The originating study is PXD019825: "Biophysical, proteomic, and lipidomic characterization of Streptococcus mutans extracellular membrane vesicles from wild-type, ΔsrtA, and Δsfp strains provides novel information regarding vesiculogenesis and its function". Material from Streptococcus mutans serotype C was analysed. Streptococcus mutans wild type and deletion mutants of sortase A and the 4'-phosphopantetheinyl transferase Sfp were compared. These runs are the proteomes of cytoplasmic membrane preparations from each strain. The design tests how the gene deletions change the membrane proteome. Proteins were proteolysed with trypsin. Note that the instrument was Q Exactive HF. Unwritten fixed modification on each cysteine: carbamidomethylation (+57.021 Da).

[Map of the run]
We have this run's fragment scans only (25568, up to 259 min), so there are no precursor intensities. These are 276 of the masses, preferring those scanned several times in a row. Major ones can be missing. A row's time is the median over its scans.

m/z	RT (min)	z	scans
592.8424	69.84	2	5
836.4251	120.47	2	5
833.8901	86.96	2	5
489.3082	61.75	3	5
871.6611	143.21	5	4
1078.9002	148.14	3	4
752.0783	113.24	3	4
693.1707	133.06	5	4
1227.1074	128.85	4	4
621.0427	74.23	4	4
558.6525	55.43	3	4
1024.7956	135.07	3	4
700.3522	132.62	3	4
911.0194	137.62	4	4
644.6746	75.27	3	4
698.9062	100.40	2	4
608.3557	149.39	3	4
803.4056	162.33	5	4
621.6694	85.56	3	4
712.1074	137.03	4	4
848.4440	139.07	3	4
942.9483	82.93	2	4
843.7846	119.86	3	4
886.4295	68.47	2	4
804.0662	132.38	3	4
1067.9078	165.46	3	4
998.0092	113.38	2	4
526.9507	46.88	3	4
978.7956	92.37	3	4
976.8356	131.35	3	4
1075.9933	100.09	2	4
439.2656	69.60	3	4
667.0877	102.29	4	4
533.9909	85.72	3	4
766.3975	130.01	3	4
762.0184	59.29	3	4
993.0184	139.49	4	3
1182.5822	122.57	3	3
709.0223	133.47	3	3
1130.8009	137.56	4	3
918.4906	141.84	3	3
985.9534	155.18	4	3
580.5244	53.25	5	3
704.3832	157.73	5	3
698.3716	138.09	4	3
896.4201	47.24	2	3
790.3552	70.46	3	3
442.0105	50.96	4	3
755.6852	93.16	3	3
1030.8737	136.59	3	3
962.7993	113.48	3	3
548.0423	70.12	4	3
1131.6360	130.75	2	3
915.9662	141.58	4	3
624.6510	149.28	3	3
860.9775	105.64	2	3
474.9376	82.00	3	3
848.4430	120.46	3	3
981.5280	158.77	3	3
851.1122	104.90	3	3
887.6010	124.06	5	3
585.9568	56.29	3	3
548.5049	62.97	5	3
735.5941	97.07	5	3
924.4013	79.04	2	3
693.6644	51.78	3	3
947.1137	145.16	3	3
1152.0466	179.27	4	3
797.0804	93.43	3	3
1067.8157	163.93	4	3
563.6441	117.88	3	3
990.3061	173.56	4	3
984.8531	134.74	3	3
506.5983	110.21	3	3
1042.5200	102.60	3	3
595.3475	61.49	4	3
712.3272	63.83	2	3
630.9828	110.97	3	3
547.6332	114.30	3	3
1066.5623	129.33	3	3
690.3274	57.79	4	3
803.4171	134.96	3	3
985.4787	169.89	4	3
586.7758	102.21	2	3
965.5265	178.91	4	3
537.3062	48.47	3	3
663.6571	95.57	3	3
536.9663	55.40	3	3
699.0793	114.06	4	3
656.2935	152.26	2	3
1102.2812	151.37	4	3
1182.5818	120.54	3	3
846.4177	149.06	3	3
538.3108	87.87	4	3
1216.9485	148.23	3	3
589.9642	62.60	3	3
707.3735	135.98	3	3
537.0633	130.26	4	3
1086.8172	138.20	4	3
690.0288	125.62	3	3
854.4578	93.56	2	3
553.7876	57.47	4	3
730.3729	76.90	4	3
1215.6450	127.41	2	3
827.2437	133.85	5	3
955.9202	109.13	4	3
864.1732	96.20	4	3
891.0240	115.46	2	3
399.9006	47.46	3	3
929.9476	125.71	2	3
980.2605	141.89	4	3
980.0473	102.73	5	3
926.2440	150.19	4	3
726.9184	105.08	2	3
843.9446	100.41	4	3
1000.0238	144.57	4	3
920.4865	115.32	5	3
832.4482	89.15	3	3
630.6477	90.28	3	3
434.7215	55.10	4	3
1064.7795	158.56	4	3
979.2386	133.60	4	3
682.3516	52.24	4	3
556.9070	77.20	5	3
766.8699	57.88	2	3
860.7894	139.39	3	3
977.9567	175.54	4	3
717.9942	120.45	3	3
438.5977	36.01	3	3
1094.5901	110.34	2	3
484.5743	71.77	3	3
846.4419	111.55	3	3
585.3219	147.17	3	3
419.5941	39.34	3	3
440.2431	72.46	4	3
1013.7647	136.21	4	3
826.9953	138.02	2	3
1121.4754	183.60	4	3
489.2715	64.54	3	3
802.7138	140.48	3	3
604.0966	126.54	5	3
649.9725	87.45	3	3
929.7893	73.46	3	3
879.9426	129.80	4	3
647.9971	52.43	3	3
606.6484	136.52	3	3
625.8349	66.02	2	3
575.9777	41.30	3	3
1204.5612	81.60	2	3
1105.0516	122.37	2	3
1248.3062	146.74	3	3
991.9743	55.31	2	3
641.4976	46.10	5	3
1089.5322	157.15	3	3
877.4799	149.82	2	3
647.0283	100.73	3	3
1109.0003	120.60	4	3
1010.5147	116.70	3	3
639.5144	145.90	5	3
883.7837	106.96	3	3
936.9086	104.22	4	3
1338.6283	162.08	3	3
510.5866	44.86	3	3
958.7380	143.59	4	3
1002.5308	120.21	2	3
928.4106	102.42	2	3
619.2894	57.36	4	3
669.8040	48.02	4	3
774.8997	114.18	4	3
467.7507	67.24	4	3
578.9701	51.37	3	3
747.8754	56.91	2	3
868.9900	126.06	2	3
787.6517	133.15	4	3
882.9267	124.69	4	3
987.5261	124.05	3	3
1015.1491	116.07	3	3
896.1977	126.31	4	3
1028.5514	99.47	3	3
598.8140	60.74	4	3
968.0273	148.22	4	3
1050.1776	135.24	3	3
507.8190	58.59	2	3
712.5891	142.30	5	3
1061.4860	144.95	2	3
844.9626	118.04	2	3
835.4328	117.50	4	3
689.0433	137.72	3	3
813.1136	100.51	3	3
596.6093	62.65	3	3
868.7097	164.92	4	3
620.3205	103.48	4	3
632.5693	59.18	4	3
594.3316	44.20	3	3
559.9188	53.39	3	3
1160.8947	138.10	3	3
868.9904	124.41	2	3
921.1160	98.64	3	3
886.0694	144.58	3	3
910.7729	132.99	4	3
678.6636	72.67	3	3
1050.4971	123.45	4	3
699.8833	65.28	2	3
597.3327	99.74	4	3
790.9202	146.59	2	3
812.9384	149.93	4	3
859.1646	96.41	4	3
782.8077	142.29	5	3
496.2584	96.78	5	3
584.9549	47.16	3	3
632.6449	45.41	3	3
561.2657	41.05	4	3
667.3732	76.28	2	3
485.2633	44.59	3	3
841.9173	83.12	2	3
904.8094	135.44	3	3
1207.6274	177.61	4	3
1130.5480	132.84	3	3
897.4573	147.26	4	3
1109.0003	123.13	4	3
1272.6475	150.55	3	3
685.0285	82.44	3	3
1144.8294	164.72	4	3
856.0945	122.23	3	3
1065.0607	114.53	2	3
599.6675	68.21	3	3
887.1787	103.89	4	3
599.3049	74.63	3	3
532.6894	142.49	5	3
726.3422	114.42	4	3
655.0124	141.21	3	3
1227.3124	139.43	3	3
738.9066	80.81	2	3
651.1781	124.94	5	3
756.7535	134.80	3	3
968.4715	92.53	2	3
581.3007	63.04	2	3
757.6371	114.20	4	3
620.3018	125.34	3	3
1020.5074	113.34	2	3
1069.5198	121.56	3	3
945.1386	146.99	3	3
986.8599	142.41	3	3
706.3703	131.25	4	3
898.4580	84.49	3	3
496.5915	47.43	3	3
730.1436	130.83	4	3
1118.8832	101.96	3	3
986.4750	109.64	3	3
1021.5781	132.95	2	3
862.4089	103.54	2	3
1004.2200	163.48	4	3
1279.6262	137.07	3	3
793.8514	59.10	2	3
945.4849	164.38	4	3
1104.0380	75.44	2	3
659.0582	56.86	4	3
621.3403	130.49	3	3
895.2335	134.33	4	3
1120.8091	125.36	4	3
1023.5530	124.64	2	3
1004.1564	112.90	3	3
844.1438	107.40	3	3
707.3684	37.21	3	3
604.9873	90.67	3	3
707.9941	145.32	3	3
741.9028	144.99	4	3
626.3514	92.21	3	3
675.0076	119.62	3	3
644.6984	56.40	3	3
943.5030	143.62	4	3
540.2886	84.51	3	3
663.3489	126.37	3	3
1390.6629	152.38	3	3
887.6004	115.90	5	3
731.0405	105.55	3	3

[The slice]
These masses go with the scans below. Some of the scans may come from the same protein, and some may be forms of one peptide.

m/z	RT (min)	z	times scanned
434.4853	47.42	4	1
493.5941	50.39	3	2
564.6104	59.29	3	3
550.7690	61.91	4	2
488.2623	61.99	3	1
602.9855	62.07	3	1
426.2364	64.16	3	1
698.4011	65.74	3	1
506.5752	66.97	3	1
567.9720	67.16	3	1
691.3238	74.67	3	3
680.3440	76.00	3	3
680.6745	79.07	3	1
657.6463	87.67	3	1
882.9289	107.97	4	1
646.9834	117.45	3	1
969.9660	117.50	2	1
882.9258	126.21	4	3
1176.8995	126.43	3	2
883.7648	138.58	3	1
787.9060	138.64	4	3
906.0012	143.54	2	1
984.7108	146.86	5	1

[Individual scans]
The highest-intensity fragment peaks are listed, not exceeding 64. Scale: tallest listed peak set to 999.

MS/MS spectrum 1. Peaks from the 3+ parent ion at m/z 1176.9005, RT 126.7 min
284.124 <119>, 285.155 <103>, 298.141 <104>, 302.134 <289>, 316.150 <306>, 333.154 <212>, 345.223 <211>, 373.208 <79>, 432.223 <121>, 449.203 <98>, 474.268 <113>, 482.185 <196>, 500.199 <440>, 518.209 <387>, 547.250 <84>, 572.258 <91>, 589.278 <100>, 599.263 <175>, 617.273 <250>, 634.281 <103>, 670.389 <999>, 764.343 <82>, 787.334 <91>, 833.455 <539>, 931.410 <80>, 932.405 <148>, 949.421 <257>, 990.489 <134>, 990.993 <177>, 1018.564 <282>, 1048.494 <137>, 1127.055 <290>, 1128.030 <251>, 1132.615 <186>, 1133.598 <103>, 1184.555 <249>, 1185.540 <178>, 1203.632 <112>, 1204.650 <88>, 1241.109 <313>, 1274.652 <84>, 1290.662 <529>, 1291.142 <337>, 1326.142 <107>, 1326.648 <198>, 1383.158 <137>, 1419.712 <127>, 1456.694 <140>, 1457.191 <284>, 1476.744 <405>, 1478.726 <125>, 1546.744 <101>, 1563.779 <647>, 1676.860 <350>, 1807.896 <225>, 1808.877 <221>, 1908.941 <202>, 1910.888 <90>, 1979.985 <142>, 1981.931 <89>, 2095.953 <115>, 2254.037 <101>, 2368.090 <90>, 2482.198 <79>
Best match: SEVSDVFNAVIDGTDATMLSGESANGKYPVEAVR, almost certain, 99%
From: Pyruvate kinase (pykF, Q8DTX7)
Explained peaks: 670.389 [y6], 1563.779 [y15], 833.455 [y7], 1290.662 [y12], 500.199 [b5-H2O], 1476.744 [y14], 518.209 [b5], 1676.860 [y16], 1241.109 [y24 2+], 316.150 [b3], 1127.055 [y22 2+], 302.134 [VSD internal], 1457.191 [y28 2+ 13C], 1018.564 [y9], 949.421 [b9], 617.273 [b6], 1184.555 [y23 2+], 1807.896 [y17], 333.154 [FNA internal], 345.223 [y3], 1908.941 [y18], 1326.648 [y26 2+ 13C], 1132.615 [y10], 990.993 [y19 2+ 13C], 599.263 [b6-H2O], 932.405 [b9-NH3], 1979.985 [y19], 1456.694 [y28 2+], 1048.494 [b10], 1383.158 [y27 2+], 990.489 [y19 2+], 1419.712 [y13], 432.223 [VFNA internal], 284.124 [VSD-H2O internal], 474.268 [y4], 1203.632 [y11], 1326.142 [y26 2+], 298.141 [b3-H2O], 285.155 [NAV internal], 1546.744 [y15-NH3], 589.278 [a6], 449.203 [SDVF internal], 2368.090 [y23], 764.343 [b7], 931.410 [b9-H2O]

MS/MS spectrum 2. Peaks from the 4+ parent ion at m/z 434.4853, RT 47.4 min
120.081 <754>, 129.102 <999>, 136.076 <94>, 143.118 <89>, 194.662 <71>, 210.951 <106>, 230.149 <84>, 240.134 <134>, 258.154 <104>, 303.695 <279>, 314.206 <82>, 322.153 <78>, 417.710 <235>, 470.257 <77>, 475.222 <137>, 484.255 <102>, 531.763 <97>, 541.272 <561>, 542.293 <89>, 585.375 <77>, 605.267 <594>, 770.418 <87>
Best match: QKVGFLLDTKGPEM[Oxidation]R, highly likely, 90%
From: Pyruvate kinase (pykF, Q8DTX7)
Explained peaks: 605.267 [y5], 541.272 [y5-CH4SO], 417.710 [y7 2+], 475.222 [y8 2+], 240.134 [b2-NH3], 258.154 [y2-CH4SO], 531.763 [y9 2+], 230.149 [TK internal], 322.153 [y2]

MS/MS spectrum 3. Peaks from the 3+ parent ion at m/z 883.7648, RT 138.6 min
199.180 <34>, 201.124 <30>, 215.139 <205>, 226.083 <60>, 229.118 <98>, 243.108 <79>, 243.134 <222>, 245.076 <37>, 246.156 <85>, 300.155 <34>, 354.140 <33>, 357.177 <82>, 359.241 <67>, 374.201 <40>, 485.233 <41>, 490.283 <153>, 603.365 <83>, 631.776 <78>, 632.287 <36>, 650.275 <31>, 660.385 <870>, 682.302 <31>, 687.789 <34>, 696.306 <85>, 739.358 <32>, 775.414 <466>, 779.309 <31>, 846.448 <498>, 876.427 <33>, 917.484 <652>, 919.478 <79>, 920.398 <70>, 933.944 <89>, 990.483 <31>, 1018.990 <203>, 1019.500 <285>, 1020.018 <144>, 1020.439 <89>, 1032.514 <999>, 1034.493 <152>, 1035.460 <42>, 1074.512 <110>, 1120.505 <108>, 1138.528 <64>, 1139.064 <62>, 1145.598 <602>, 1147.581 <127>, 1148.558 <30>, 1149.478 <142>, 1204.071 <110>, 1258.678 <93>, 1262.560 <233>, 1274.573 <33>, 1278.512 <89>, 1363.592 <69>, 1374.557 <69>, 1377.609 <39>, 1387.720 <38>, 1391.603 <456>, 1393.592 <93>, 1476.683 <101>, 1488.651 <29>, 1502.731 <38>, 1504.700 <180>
Best match: IENQQGIDNIDEIIDAADGIMIAR with a sodium ion in place of a proton (+21.982 Da) (unlocalised), highly likely, 90%
From: Pyruvate kinase (pykF, Q8DTX7)
Explained peaks: 1032.514 [y10], 660.385 [y6], 917.484 [y9], 1145.598 [y11], 846.448 [y8], 775.414 [y7], 1391.603 [b12], 1019.500 [y19 2+ 13C], 1262.560 [b11], 243.134 [b2], 215.139 [a2], 1018.990 [y19 2+], 1504.700 [b13], 490.283 [y4], 1074.512 [y20-NH3 2+], 1204.071 [y22 2+], 1476.683 [a13], 229.118 [ID internal], 1258.678 [y12], 933.944 [y17 2+], 246.156 [y2], 603.365 [y5], 357.177 [b3], 243.108 [NQ internal], 920.398 [b8], 359.241 [y3], 485.233 [b4], 1502.731 [y14], 1387.720 [y13], 245.076 [DE internal], 300.155 [IDA internal], 990.483 [y18 2+], 201.124 [ID-CO internal]

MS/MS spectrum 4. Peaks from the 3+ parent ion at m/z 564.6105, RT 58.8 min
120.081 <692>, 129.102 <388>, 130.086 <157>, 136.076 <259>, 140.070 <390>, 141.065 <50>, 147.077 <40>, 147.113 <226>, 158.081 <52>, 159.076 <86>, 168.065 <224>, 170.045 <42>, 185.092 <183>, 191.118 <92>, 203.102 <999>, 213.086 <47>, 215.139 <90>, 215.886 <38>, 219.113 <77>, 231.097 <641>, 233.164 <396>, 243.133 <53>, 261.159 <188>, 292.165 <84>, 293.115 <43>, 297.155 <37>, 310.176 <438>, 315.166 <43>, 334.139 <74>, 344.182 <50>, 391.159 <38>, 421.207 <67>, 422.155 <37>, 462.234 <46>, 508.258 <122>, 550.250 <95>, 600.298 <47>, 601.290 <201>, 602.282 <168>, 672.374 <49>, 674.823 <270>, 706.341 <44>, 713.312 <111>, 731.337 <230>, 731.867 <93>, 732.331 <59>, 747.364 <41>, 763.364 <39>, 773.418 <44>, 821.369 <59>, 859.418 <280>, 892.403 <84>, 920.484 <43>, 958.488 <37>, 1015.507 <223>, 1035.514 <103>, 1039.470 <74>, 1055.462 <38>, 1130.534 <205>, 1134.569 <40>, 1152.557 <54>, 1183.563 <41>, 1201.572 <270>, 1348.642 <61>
Best match: TELFADGVKEYEYK, almost certain, 99%
From: Pyruvate kinase (pykF, Q8DTX7)
Explained peaks: 203.102 [a2], 120.081 [F immonium], 231.097 [b2], 310.176 [y2], 233.164 [LF-CO internal], 129.102 [y1-H2O], 859.418 [y6], 674.823 [y11 2+], 1201.572 [y10], 136.076 [Y immonium], 147.113 [y1], 1015.507 [y8], 1130.534 [y9], 601.290 [y10 2+], 261.159 [LF internal], 602.282 [y4], 130.086 [y1-NH3], 508.258 [y8 2+], 713.312 [y5-H2O], 550.250 [KEYE internal], 191.118 [FA-CO internal], 215.139 [EL-CO internal], 292.165 [y2-H2O], 219.113 [FA internal], 334.139 [FAD internal], 421.207 [y3-H2O], 1348.642 [y11], 243.133 [EL internal], 344.182 [b3], 213.086 [b2-H2O], 293.115 [EY internal], 1183.563 [y10-H2O], 147.077 [y2-NH3 2+], 391.159 [FADG internal], 422.155 [EYE internal], 958.488 [y7]
Likely also present: SSTGLNVDFTYAYKK, 3+, precursor 565.29. Ions: 672.374 [y5], 773.418 [y6], 920.484 [y7], 1035.514 [y8]

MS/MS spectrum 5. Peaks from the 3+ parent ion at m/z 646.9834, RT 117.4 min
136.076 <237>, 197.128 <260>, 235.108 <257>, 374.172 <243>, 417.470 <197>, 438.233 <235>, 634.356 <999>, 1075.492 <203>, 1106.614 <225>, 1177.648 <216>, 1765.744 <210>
Best match: GDMGIEVPFEMVPVYQK, about even, 60%
From: Pyruvate kinase (pykF, Q8DTX7), if the peptide is right
Explained peaks: 634.356 [y5], 197.128 [VP internal], 374.172 [PFE internal], 136.076 [Y immonium], 438.233 [y3], 1075.492 [b10]

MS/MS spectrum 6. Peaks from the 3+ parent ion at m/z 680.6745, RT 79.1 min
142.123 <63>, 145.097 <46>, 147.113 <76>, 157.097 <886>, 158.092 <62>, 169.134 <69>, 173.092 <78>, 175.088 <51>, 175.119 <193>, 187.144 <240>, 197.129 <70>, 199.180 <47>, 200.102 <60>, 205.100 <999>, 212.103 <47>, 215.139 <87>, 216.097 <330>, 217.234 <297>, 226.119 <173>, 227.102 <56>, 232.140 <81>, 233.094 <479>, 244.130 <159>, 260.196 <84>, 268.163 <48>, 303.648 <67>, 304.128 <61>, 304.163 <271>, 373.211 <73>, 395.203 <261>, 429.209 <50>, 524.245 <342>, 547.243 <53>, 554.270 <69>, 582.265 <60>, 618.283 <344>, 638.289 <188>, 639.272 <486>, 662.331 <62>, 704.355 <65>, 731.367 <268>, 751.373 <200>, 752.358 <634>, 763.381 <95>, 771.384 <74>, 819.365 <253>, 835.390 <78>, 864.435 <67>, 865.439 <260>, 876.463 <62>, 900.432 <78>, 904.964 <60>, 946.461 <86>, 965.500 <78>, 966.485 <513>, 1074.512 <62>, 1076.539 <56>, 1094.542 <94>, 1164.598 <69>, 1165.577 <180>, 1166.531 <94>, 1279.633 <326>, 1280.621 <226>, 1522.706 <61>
Best match: TMATIDKNAQTLLN[Deamidated]EYGR, almost certain, 98%
From: Pyruvate kinase (pykF, Q8DTX7)
Explained peaks: 205.100 [a2], 752.358 [y6], 966.485 [y8], 639.272 [y5], 233.094 [b2], 524.245 [y4], 1279.633 [y11], 395.203 [y3], 865.439 [y7], 187.144 [TI-CO internal], 175.119 [y1], 1165.577 [y10], 244.130 [DK internal], 1094.542 [y9], 215.139 [TI internal], 946.461 [b9], 232.140 [y2], 173.092 [AT internal], 197.129 [TI-H2O internal], 704.355 [y12 2+], 1074.512 [b10], 158.092 [y1-NH3], 304.128 [b3], 200.102 [AQ internal], 1076.539 [y9-H2O], 429.209 [b8-H2O 2+], 145.097 [AT-CO internal]

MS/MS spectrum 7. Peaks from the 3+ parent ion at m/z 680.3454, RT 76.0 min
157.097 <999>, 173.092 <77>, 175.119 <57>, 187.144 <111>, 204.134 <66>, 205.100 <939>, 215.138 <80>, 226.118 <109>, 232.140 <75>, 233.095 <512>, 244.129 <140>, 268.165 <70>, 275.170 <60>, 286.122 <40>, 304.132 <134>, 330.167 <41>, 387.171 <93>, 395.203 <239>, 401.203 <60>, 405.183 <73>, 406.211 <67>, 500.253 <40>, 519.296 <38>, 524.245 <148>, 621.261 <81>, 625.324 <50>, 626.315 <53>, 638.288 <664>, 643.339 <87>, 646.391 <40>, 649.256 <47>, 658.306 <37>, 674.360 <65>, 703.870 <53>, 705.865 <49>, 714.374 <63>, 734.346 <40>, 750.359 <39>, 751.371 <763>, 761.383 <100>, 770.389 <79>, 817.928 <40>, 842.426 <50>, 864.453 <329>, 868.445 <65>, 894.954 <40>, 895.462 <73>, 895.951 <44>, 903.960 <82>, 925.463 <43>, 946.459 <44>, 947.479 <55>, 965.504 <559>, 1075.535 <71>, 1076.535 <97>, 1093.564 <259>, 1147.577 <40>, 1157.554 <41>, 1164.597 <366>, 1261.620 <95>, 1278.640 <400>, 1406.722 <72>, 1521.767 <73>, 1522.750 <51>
Relative to scan 6, this peptide measures about 0.99 Da lighter. Recurring here: that scan's b2, b3, b9, y1, y2, y3 and y4. Moved by the same mass: scan 6's y5 to 638.288, y6 to 751.371, y7 to 864.453, y8 to 965.504, y9 to 1093.564.
Best match: TMATIDKNAQTLLNEYGR, almost certain, 99%
From: Pyruvate kinase (pykF, Q8DTX7)
Explained peaks: 205.100 [a2], 751.371 [y6], 638.288 [y5], 965.504 [y8], 233.095 [b2], 1278.640 [y11], 1164.597 [y10], 864.453 [y7], 1093.564 [y9], 395.203 [y3], 524.245 [y4], 244.129 [DK internal], 304.132 [b3], 187.144 [TI-CO internal], 761.383 [b7], 1076.535 [y9-NH3], 1261.620 [y11-NH3], 387.171 [b4-H2O], 903.960 [y16 2+], 621.261 [y5-NH3], 215.138 [TI internal], 173.092 [AT internal], 232.140 [y2], 1521.767 [y13], 405.183 [b4], 895.462 [y16-NH3 2+], 1406.722 [y12], 868.445 [y15 2+], 401.203 [ATID internal], 175.119 [y1], 703.870 [y12 2+], 946.459 [b9], 330.167 [TID internal], 1157.554 [b11-H2O], 500.253 [b5-H2O], 894.954 [y16-H2O 2+], 734.346 [y6-NH3], 286.122 [b3-H2O], 1147.577 [y10-NH3], 817.928 [y14 2+]

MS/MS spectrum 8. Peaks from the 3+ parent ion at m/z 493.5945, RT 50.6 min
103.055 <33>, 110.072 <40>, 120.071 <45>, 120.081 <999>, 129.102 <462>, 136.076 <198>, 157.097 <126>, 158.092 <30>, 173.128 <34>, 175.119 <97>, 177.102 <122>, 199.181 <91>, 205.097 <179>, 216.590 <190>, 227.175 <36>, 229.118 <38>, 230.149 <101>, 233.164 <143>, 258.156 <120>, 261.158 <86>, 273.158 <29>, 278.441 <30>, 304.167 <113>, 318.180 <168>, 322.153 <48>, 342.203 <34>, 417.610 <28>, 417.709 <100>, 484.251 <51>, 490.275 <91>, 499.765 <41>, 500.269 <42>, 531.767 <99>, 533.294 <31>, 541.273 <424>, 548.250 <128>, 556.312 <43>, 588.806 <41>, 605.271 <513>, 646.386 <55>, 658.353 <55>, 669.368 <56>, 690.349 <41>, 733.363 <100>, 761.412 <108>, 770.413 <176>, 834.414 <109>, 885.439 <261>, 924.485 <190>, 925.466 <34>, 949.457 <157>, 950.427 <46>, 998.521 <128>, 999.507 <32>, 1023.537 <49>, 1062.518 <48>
Relative to scan 2, this peptide measures about 256.15 Da lighter. Recurring here: scan 2's y2, y5, y7 2+ and y9 2+.
Best match: VGFLLDTKGPEM[Oxidation]R, almost certain, 99%
From: Pyruvate kinase (pykF, Q8DTX7)
Explained peaks: 120.081 [F immonium], 605.271 [y5], 129.102 [a2], 541.273 [y5-CH4SO], 885.439 [y8-CH4SO], 205.097 [GF internal], 770.413 [y7-CH4SO], 318.180 [GFL internal], 949.457 [y8], 233.164 [FL-CO internal], 998.521 [y9-CH4SO], 548.250 [y4], 157.097 [b2], 177.102 [GF-CO internal], 258.156 [y2-CH4SO], 304.167 [b3], 834.414 [y7], 230.149 [TK internal], 733.363 [y6], 417.709 [y7 2+], 531.767 [y9 2+], 175.119 [y1], 199.181 [LL-CO internal], 261.158 [FL internal], 669.368 [y6-CH4SO], 658.353 [y12-CH4SO 2+], 484.251 [y4-CH4SO], 1062.518 [y9], 322.153 [y2], 500.269 [y9-CH4SO 2+ 13C], 499.765 [y9-CH4SO 2+], 690.349 [y12 2+], 229.118 [LD internal], 227.175 [LL internal], 342.203 [LLD internal], 158.092 [y1-NH3]

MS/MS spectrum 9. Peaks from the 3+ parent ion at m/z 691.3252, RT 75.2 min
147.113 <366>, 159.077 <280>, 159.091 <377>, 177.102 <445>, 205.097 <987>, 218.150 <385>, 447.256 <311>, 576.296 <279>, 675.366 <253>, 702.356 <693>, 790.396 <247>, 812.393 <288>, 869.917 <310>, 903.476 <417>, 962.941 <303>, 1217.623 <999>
Best match: FGEDGYWGEKLDVEASAAK, almost certain, 99%
From: Pyruvate kinase (pykF, Q8DTX7)
Explained peaks: 1217.623 [y12], 205.097 [b2], 702.356 [y13 2+], 177.102 [a2], 903.476 [y9], 218.150 [y2], 159.091 [W immonium], 147.113 [y1], 447.256 [y5], 869.917 [y16 2+], 962.941 [y18 2+], 812.393 [y15 2+], 159.077 [AS internal], 576.296 [y6], 675.366 [y7], 790.396 [y8]

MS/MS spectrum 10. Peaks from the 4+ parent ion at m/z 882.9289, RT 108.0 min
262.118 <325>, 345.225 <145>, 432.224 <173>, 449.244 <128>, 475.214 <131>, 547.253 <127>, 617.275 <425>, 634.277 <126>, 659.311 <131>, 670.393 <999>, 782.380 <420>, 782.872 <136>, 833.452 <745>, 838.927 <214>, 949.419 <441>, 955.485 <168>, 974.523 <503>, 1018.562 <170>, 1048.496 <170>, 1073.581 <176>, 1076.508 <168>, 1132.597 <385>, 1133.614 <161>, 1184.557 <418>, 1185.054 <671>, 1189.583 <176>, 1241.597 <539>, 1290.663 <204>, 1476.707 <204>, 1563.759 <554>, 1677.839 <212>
The same neutral mass as scan 1, at another charge, but 19 min earlier. Shared peaks include scan 1's y3, y6, y7, y9, y10, y12, y15 and y23 2+.
Best match: SEVSDVFNAVIDGTDATMLSGESANGKYPVEAVR, highly likely, 90%
From: Pyruvate kinase (pykF, Q8DTX7)
Explained peaks: 670.393 [y6], 833.452 [y7], 1185.054 [y23 2+ 13C], 1563.759 [y15], 949.419 [b9], 617.275 [b6], 782.380 [y15 2+], 1184.557 [y23 2+], 1132.597 [y10], 262.118 [FN internal], 838.927 [y16 2+], 1290.663 [y12], 1476.707 [y14], 432.224 [VFNA internal], 1048.496 [b10], 1018.562 [y9], 345.225 [y3]

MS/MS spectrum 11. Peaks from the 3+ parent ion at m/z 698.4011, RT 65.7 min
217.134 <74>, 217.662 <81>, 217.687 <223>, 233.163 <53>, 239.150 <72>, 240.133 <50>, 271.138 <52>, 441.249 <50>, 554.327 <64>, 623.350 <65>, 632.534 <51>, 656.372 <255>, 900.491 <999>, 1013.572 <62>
Best match: QKGVNIPNTKIPFPALAER, about even, 60%
From: Pyruvate kinase (pykF, Q8DTX7), if the peptide is right
Explained peaks: 900.491 [y8], 656.372 [y6], 239.150 [b2-H2O], 623.350 [b6-NH3], 554.327 [PNTKI internal], 1013.572 [y9], 271.138 [GVN internal], 441.249 [PNTK internal], 240.133 [b2-NH3]

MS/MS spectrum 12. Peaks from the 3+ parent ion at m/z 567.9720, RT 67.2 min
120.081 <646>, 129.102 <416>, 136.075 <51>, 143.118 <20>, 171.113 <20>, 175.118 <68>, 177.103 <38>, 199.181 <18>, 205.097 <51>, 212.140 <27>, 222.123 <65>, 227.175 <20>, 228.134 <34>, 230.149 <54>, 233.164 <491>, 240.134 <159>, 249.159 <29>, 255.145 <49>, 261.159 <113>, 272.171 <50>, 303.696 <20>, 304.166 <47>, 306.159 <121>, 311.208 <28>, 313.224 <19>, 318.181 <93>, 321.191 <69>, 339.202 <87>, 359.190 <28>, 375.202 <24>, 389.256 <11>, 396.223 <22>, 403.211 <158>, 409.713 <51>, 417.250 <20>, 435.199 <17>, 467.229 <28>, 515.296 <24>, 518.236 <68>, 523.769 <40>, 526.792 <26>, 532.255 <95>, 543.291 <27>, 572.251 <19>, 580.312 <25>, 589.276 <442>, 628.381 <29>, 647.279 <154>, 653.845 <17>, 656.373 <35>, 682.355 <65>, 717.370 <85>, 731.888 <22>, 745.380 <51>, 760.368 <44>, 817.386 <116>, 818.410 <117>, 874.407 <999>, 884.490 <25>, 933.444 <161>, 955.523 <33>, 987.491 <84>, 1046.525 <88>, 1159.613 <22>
Best match: [Gln->pyro-Glu]-QKVGFLLDTKGPEMR, almost certain, 99%
From: Pyruvate kinase (pykF, Q8DTX7)
Explained peaks: 120.081 [F immonium], 589.276 [y5], 933.444 [y8], 240.134 [b2], 306.159 [y2], 818.410 [y7], 532.255 [y4], 1046.525 [y9], 339.202 [b3], 717.370 [y6], 321.191 [b3-H2O], 175.118 [y1], 682.355 [y12 2+], 222.123 [b2-H2O], 230.149 [TK internal], 409.713 [y7 2+], 205.097 [GF internal], 304.166 [VGF internal], 523.769 [y9 2+], 177.103 [GF-CO internal], 656.373 [b6], 628.381 [a6], 359.190 [y6 2+], 311.208 [a3], 467.229 [y8 2+], 212.140 [a2], 543.291 [b5], 884.490 [b8], 580.312 [y10 2+], 515.296 [a5], 731.888 [y13 2+], 396.223 [b4], 1159.613 [y10], 417.250 [VGFL internal], 227.175 [LL internal], 572.251 [y5-NH3], 199.181 [LL-CO internal], 435.199 [y3], 653.845 [y11 2+]
Likely also present: FLGGIEDMPR, 2+, precursor 567.78. Ions: 261.159 [b2], 272.171 [y2], 318.181 [b3], 375.202 [b4], 403.211 [y3], 518.236 [y4], 647.279 [y5], 760.368 [y6], 817.386 [y7], 874.407 [y8], 987.491 [y9]

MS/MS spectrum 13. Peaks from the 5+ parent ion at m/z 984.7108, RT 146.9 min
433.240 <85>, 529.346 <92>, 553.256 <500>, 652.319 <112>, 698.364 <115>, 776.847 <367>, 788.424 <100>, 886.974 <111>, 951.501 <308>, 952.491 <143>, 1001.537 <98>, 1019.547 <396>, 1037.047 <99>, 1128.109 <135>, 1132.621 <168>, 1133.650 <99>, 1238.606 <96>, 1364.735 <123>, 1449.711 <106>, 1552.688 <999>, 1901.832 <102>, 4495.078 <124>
Best match: no reliable match

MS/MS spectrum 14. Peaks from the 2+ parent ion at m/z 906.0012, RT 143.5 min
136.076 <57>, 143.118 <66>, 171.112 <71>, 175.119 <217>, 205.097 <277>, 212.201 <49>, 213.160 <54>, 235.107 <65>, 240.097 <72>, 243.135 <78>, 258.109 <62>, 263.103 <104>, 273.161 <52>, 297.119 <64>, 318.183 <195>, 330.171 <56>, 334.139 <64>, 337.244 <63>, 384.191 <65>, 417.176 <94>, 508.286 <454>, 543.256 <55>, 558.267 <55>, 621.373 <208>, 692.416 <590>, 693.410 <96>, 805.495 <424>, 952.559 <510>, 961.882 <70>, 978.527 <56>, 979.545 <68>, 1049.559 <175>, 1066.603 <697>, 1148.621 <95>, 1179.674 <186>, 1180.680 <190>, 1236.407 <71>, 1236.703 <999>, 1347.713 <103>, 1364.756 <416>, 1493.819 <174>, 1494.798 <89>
Best match: FGLEQGLNFIAISFVR, highly likely, 90%
From: Pyruvate kinase (pykF, Q8DTX7)
Explained peaks: 1236.703 [y11], 1066.603 [y9], 692.416 [y6], 952.559 [y8], 508.286 [y4], 805.495 [y7], 1364.756 [y12], 205.097 [b2], 175.119 [y1], 621.373 [y5], 318.183 [b3], 1180.680 [y10 13C], 1179.674 [y10], 1049.559 [y9-NH3], 1493.819 [y13], 243.135 [LE internal], 240.097 [EQ-H2O internal], 171.112 [GL internal], 143.118 [GL-CO internal], 235.107 [SF internal], 258.109 [EQ internal], 558.267 [b5-NH3]

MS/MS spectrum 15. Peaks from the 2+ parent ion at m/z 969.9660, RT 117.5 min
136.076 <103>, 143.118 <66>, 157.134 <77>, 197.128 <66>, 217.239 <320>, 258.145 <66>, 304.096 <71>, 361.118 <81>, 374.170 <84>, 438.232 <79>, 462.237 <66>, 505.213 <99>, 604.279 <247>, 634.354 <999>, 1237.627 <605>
Best match: GDMGIEVPFEMVPVYQK, highly likely, 90%
From: Pyruvate kinase (pykF, Q8DTX7)
Explained peaks: 634.354 [y5], 1237.627 [y10], 604.279 [PFEMV internal], 136.076 [Y immonium], 505.213 [PFEM internal], 374.170 [PFE internal], 361.118 [b4], 438.232 [y3], 304.096 [b3], 258.145 [y2-NH3], 197.128 [VP internal]

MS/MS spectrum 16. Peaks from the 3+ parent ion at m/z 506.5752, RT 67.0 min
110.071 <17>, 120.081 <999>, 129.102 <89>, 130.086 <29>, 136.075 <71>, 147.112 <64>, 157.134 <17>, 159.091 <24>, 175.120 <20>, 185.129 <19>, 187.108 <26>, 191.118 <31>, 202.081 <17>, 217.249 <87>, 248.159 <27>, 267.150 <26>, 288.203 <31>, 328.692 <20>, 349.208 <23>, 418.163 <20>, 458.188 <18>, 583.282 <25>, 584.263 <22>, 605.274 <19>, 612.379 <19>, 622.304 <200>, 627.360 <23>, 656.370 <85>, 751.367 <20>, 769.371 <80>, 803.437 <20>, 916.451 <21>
Best match: none found

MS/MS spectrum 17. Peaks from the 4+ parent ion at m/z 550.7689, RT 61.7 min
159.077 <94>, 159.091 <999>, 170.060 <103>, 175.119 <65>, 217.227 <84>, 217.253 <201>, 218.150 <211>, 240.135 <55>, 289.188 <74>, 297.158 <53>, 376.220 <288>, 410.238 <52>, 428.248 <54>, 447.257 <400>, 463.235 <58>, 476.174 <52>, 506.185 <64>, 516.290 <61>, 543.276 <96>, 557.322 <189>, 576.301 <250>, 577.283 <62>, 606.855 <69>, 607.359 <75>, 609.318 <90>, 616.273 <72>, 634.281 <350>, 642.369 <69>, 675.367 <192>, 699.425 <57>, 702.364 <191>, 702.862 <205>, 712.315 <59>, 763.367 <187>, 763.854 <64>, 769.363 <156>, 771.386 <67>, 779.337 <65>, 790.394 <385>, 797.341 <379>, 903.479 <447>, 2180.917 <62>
Against scan 9, the neutral mass is about 128.09 Da heavier. Shared peaks include that scan's y2, y5, y6, y7, y8, y9 and y13 2+.
Best match: KFGEDGYWGEKLDVEASAAK, almost certain, 99%
From: Pyruvate kinase (pykF, Q8DTX7)
Explained peaks: 159.091 [W immonium], 903.479 [y9], 447.257 [y5], 790.394 [y8], 797.341 [b7], 634.281 [b6], 376.220 [y4], 576.301 [y6], 218.150 [y2], 702.862 [y13 2+ 13C], 675.367 [y7], 702.364 [y13 2+], 159.077 [AS internal], 609.318 [y12 2+], 289.188 [y3], 616.273 [b6-H2O], 779.337 [b7-H2O], 516.290 [y10 2+], 428.248 [GEKL internal]

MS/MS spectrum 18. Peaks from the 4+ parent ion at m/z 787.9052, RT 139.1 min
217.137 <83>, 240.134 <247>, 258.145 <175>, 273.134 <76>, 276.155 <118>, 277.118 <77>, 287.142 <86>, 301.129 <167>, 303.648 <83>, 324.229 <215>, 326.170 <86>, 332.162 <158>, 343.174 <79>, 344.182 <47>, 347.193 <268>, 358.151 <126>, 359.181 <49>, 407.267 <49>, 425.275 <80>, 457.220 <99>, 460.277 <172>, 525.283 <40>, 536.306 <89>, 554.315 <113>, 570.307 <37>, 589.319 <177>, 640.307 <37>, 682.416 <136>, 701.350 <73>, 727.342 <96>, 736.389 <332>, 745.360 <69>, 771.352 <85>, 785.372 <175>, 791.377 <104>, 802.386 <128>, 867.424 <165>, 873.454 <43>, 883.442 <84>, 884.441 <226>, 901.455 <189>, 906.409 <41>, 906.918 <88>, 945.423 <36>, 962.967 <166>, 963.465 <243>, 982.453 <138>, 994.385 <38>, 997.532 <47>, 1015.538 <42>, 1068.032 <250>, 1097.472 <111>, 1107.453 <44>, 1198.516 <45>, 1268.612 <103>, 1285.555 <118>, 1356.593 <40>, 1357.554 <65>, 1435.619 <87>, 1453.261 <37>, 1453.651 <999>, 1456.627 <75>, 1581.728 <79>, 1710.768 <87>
Best match: SLMINWGVIPILTEKPASTDDMFEIAEK, almost certain, 99%
From: Pyruvate kinase (pykF, Q8DTX7)
Explained peaks: 1453.651 [y13], 736.389 [y6], 347.193 [y3], 1068.032 [y19 2+], 963.465 [y17 2+ 13C], 884.441 [b8-NH3], 324.229 [IPI internal], 901.455 [b8], 589.319 [y5], 785.372 [b7-NH3], 258.145 [y2-H2O], 460.277 [y4], 301.129 [NW internal], 962.967 [y17 2+], 867.424 [y7], 332.162 [b3], 982.453 [y8], 802.386 [b7], 358.151 [NWG internal], 1285.555 [y11], 276.155 [y2], 554.315 [PILTE internal], 1097.472 [y9], 791.377 [y14 2+], 457.220 [NWGV internal], 727.342 [y13 2+], 906.918 [y16 2+ 13C], 1435.619 [y13-H2O], 1710.768 [y15], 326.170 [LTE-H2O internal], 883.442 [b8-H2O], 425.275 [PILT internal], 1581.728 [y14], 343.174 [WGV internal], 277.118 [FE internal], 273.134 [NW-CO internal], 745.360 [b6], 344.182 [LTE internal], 997.532 [b9-NH3], 1198.516 [y10], 906.409 [y16 2+], 1356.593 [y12]

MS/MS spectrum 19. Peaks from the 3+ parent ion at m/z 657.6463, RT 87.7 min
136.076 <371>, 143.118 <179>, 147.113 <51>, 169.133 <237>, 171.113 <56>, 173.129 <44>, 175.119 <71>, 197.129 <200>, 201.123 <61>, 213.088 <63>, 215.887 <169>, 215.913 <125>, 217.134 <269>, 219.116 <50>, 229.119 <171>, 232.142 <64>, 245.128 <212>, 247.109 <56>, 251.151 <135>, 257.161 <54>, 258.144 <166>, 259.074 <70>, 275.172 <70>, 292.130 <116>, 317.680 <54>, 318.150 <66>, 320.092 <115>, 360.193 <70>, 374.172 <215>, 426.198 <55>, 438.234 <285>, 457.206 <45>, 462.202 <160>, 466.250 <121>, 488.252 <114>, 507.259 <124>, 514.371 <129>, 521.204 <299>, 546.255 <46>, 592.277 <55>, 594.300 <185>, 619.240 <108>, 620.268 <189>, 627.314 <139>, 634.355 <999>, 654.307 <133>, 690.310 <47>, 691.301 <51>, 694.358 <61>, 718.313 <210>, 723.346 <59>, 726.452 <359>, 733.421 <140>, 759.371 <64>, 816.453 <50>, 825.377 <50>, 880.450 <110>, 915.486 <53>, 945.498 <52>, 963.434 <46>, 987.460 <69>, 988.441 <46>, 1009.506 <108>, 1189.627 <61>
Best match: GDM[Oxidation]GIEVPFEM[Oxidation]VPVYQK, almost certain, 99%
From: Pyruvate kinase (pykF, Q8DTX7)
Explained peaks: 634.355 [y5], 136.076 [Y immonium], 521.204 [PFEM[Oxidation] internal], 438.234 [y3], 374.172 [PFE internal], 718.313 [b7], 258.144 [y2-NH3], 733.421 [y6], 627.314 [y10 2+], 654.307 [b7-CH4SO], 320.092 [b3], 488.252 [PVYQ internal], 880.450 [y7], 1009.506 [y8], 619.240 [b6], 275.172 [y2], 360.193 [PVY internal], 318.150 [M[Oxidation]GI internal], 1189.627 [y10-CH4SO], 426.198 [b5-CH4SO], 257.161 [y2-H2O], 317.680 [y5 2+], 945.498 [y8-CH4SO], 147.113 [y1], 690.310 [a7]

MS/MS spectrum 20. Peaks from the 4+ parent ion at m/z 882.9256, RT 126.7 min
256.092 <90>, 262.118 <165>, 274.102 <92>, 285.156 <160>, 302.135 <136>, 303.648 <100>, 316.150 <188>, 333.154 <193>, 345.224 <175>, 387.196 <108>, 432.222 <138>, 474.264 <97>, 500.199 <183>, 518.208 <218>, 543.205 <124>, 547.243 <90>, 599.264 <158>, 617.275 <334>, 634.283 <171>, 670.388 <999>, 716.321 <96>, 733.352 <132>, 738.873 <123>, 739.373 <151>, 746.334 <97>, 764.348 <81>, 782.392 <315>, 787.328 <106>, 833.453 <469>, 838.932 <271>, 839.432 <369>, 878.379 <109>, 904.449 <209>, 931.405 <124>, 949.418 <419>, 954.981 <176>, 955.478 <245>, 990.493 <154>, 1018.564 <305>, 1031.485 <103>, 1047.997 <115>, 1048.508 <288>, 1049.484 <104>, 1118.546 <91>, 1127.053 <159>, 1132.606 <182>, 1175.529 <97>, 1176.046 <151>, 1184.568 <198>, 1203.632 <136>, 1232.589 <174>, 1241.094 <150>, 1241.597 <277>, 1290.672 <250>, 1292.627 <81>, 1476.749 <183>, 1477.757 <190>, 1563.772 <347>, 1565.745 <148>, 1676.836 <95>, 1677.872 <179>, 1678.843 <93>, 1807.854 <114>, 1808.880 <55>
The same neutral mass as scan 1, at another charge and at about the same time. Shared peaks include that scan's y12, y14, y15, y16, y19 2+, y22 2+, y23 2+ and y24 2+.
Best match: SEVSDVFNAVIDGTDATMLSGESANGKYPVEAVR, almost certain, 99%
From: Pyruvate kinase (pykF, Q8DTX7)
Explained peaks: 670.388 [y6], 833.453 [y7], 949.418 [b9], 839.432 [y16 2+ 13C], 1563.772 [y15], 617.275 [b6], 782.392 [y15 2+], 1018.564 [y9], 1048.508 [b10], 1241.597 [y24 2+ 13C], 838.932 [y16 2+], 1290.672 [y12], 955.478 [y18 2+ 13C], 518.208 [b5], 904.449 [y17 2+], 1184.568 [y23 2+], 333.154 [FNA internal], 1477.757 [y14 13C], 316.150 [b3], 500.199 [b5-H2O], 1476.749 [y14], 1132.606 [y10], 954.981 [y18 2+], 345.224 [y3], 1232.589 [y24-NH3 2+], 262.118 [FN internal], 285.156 [NAV internal], 1127.053 [y22 2+], 599.264 [b6-H2O], 990.493 [y19 2+], 739.373 [y14 2+ 13C], 1176.046 [y23-NH3 2+], 1241.094 [y24 2+], 432.222 [VFNA internal], 1203.632 [y11], 302.135 [VSD internal], 931.405 [b9-H2O], 738.873 [y14 2+], 1047.997 [y20 2+], 878.379 [b8], 746.334 [b7-H2O], 1175.529 [y23-H2O 2+], 474.264 [y4], 1676.836 [y16], 274.102 [DGT internal], 1118.546 [y22-NH3 2+], 256.092 [DGT-H2O internal], 764.348 [b7]

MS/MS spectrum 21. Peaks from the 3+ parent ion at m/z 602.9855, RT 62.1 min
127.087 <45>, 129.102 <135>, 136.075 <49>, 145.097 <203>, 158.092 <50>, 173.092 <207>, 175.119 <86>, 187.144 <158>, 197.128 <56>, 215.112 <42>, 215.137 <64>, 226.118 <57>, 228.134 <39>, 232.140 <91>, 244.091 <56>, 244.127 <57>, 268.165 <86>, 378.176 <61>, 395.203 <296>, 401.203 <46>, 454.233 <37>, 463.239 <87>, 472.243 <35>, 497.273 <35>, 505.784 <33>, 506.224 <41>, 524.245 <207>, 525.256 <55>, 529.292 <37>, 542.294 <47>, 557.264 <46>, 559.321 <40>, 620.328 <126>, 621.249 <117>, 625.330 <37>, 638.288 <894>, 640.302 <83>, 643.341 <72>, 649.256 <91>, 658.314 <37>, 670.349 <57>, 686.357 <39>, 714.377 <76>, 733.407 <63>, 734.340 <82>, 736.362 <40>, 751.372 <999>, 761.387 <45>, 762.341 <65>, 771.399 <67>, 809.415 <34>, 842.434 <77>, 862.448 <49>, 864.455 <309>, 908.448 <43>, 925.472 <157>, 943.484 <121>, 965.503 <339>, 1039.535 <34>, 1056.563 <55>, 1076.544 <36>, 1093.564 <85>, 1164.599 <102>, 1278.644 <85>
Compared with scan 7, the neutral mass is about 232.08 Da lighter. The peaks in common include scan 7's y4, y5, y6, y7, y8, y9, y10 and y11. Moved by the same mass: scan 7's b7 to 529.292 (b5 here), b9 to 714.377 (b7 here).
Best match: ATIDKNAQTLLNEYGR, almost certain, 99%
From: Pyruvate kinase (pykF, Q8DTX7)
Explained peaks: 751.372 [y6], 638.288 [y5], 965.503 [y8], 864.455 [y7], 395.203 [y3], 173.092 [b2], 524.245 [y4], 145.097 [a2], 187.144 [TI-CO internal], 925.472 [b9-H2O], 943.484 [b9], 1164.599 [y10], 232.140 [y2], 463.239 [b9-H2O 2+], 268.165 [b3-H2O], 175.119 [y1], 1093.564 [y9], 1278.644 [y11], 734.340 [y6-NH3], 842.434 [b8], 714.377 [b7], 643.341 [b6], 215.137 [TI internal], 378.176 [y3-NH3], 244.127 [DK internal], 197.128 [TI-H2O internal], 244.091 [NE internal], 1056.563 [b10], 158.092 [y1-NH3], 136.075 [Y immonium], 401.203 [b4], 761.387 [y13 2+], 215.112 [y2-NH3], 228.134 [LN internal], 625.330 [b6-H2O], 529.292 [b5], 1076.544 [y9-NH3], 472.243 [b9 2+], 809.415 [y14-NH3 2+], 1039.535 [b10-NH3]

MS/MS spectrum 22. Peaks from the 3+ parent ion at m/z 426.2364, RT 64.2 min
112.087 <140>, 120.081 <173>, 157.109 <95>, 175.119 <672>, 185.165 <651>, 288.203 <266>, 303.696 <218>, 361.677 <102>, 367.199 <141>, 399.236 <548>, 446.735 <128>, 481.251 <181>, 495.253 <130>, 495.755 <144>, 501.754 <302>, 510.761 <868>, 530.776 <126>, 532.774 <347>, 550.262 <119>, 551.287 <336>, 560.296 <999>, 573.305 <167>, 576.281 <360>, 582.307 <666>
Best match: IVATLGPAVEIR + a calcium ion in place of two protons (+37.947 Da) (site open), highly likely, 90%
From: Pyruvate kinase (pykF, Q8DTX7)
Explained peaks: 175.119 [y1], 582.307 [y11 2+], 185.165 [a2], 532.774 [y10 2+], 288.203 [y2], 573.305 [y11-H2O 2+], 112.087 [R-NH3 immonium], 446.735 [y8 2+], 361.677 [y6 2+], 157.109 [y1-H2O]

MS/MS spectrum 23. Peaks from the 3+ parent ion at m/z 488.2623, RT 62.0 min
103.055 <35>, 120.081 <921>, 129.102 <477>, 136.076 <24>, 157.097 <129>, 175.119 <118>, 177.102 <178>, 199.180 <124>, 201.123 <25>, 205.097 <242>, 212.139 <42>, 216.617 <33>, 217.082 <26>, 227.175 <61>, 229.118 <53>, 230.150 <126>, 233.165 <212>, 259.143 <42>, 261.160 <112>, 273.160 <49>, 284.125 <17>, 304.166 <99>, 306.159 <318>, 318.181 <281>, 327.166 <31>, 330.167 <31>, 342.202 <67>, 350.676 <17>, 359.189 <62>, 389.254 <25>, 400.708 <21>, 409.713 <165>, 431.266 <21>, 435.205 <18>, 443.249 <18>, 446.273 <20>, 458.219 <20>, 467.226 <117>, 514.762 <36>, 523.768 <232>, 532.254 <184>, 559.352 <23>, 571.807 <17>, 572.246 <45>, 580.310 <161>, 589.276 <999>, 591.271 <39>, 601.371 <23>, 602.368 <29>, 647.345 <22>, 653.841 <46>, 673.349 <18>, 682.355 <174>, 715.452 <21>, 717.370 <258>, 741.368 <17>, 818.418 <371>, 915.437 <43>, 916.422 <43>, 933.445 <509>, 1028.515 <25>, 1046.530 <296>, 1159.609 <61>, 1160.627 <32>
Compared with scan 8, the neutral mass is about 16.00 Da lighter. The peaks in common include scan 8's b2, b3 and y1. Shifted by that mass: that scan's y2 to 306.159, y4 to 532.254, y5 to 589.276, y6 to 717.370, y7 to 818.418.
Best match: VGFLLDTKGPEMR, almost certain, 99%
From: Pyruvate kinase (pykF, Q8DTX7)
Explained peaks: 589.276 [y5], 120.081 [F immonium], 933.445 [y8], 129.102 [a2], 818.418 [y7], 306.159 [y2], 1046.530 [y9], 318.181 [GFL internal], 717.370 [y6], 205.097 [GF internal], 523.768 [y9 2+], 233.165 [FL-CO internal], 532.254 [y4], 177.102 [GF-CO internal], 682.355 [y12 2+], 409.713 [y7 2+], 580.310 [y10 2+], 157.097 [b2], 230.150 [TK internal], 199.180 [LL-CO internal], 175.119 [y1], 467.226 [y8 2+], 261.160 [FL internal], 304.166 [b3], 342.202 [LLD internal], 359.189 [y6 2+], 1159.609 [y10], 227.175 [LL internal], 229.118 [LD internal], 653.841 [y11 2+], 572.246 [y5-NH3], 916.422 [y8-NH3], 915.437 [y8-H2O], 212.139 [TK-H2O internal], 514.762 [y9-H2O 2+], 330.167 [LDT internal], 217.082 [DT internal], 1028.515 [y9-H2O], 201.123 [LD-CO internal], 400.708 [y7-H2O 2+], 431.266 [GFLL internal], 458.219 [y8-H2O 2+], 435.205 [y3], 673.349 [y12-H2O 2+], 443.249 [LLDT internal], 284.125 [GPE internal], 350.676 [y6-NH3 2+]

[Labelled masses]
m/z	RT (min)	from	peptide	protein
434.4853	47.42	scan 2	QKVGFLLDTKGPEM[Oxidation]R	pykF
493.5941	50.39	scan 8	VGFLLDTKGPEM[Oxidation]R	pykF
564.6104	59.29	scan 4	TELFADGVKEYEYK	pykF
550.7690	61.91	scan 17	KFGEDGYWGEKLDVEASAAK	pykF
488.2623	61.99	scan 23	VGFLLDTKGPEMR	pykF
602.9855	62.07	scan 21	ATIDKNAQTLLNEYGR	pykF
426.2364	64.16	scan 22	IVATLGPAVEIR plus a calcium ion in place of two protons (+37.947 Da), site not determined	pykF
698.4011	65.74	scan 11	QKGVNIPNTKIPFPALAER (uncertain)	pykF, if the peptide is right
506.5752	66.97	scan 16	unknown	-
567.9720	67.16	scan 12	[Gln->pyro-Glu]-QKVGFLLDTKGPEMR	pykF
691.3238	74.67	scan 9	FGEDGYWGEKLDVEASAAK	pykF
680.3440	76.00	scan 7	TMATIDKNAQTLLNEYGR	pykF
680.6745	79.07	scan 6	TMATIDKNAQTLLN[Deamidated]EYGR	pykF
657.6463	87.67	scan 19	GDM[Oxidation]GIEVPFEM[Oxidation]VPVYQK	pykF
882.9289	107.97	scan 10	SEVSDVFNAVIDGTDATMLSGESANGKYPVEAVR	pykF
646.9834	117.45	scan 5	GDMGIEVPFEMVPVYQK (uncertain)	pykF, if the peptide is right
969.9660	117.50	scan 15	GDMGIEVPFEMVPVYQK	pykF
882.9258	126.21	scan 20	SEVSDVFNAVIDGTDATMLSGESANGKYPVEAVR	pykF
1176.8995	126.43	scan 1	SEVSDVFNAVIDGTDATMLSGESANGKYPVEAVR	pykF
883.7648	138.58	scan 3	IENQQGIDNIDEIIDAADGIMIAR with a sodium ion in place of a proton (+21.982 Da); the site is not settled	pykF
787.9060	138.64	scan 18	SLMINWGVIPILTEKPASTDDMFEIAEK	pykF
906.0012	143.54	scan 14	FGLEQGLNFIAISFVR	pykF
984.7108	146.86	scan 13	unknown	-

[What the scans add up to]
- Scans 1, 2, 3, 4, 6, 7, 8, 9, 10, 12, 14, 15, 17, 18, 19, 20, 21, 22 and 23: 13 peptides of Pyruvate kinase (pykF, Q8DTX7). These scans cover residues 7-18, 22-41, 81-109, 208-223, 249-289, 321-372 and 437-464 of its 500 residues. Scans 5 and 11 may belong here too.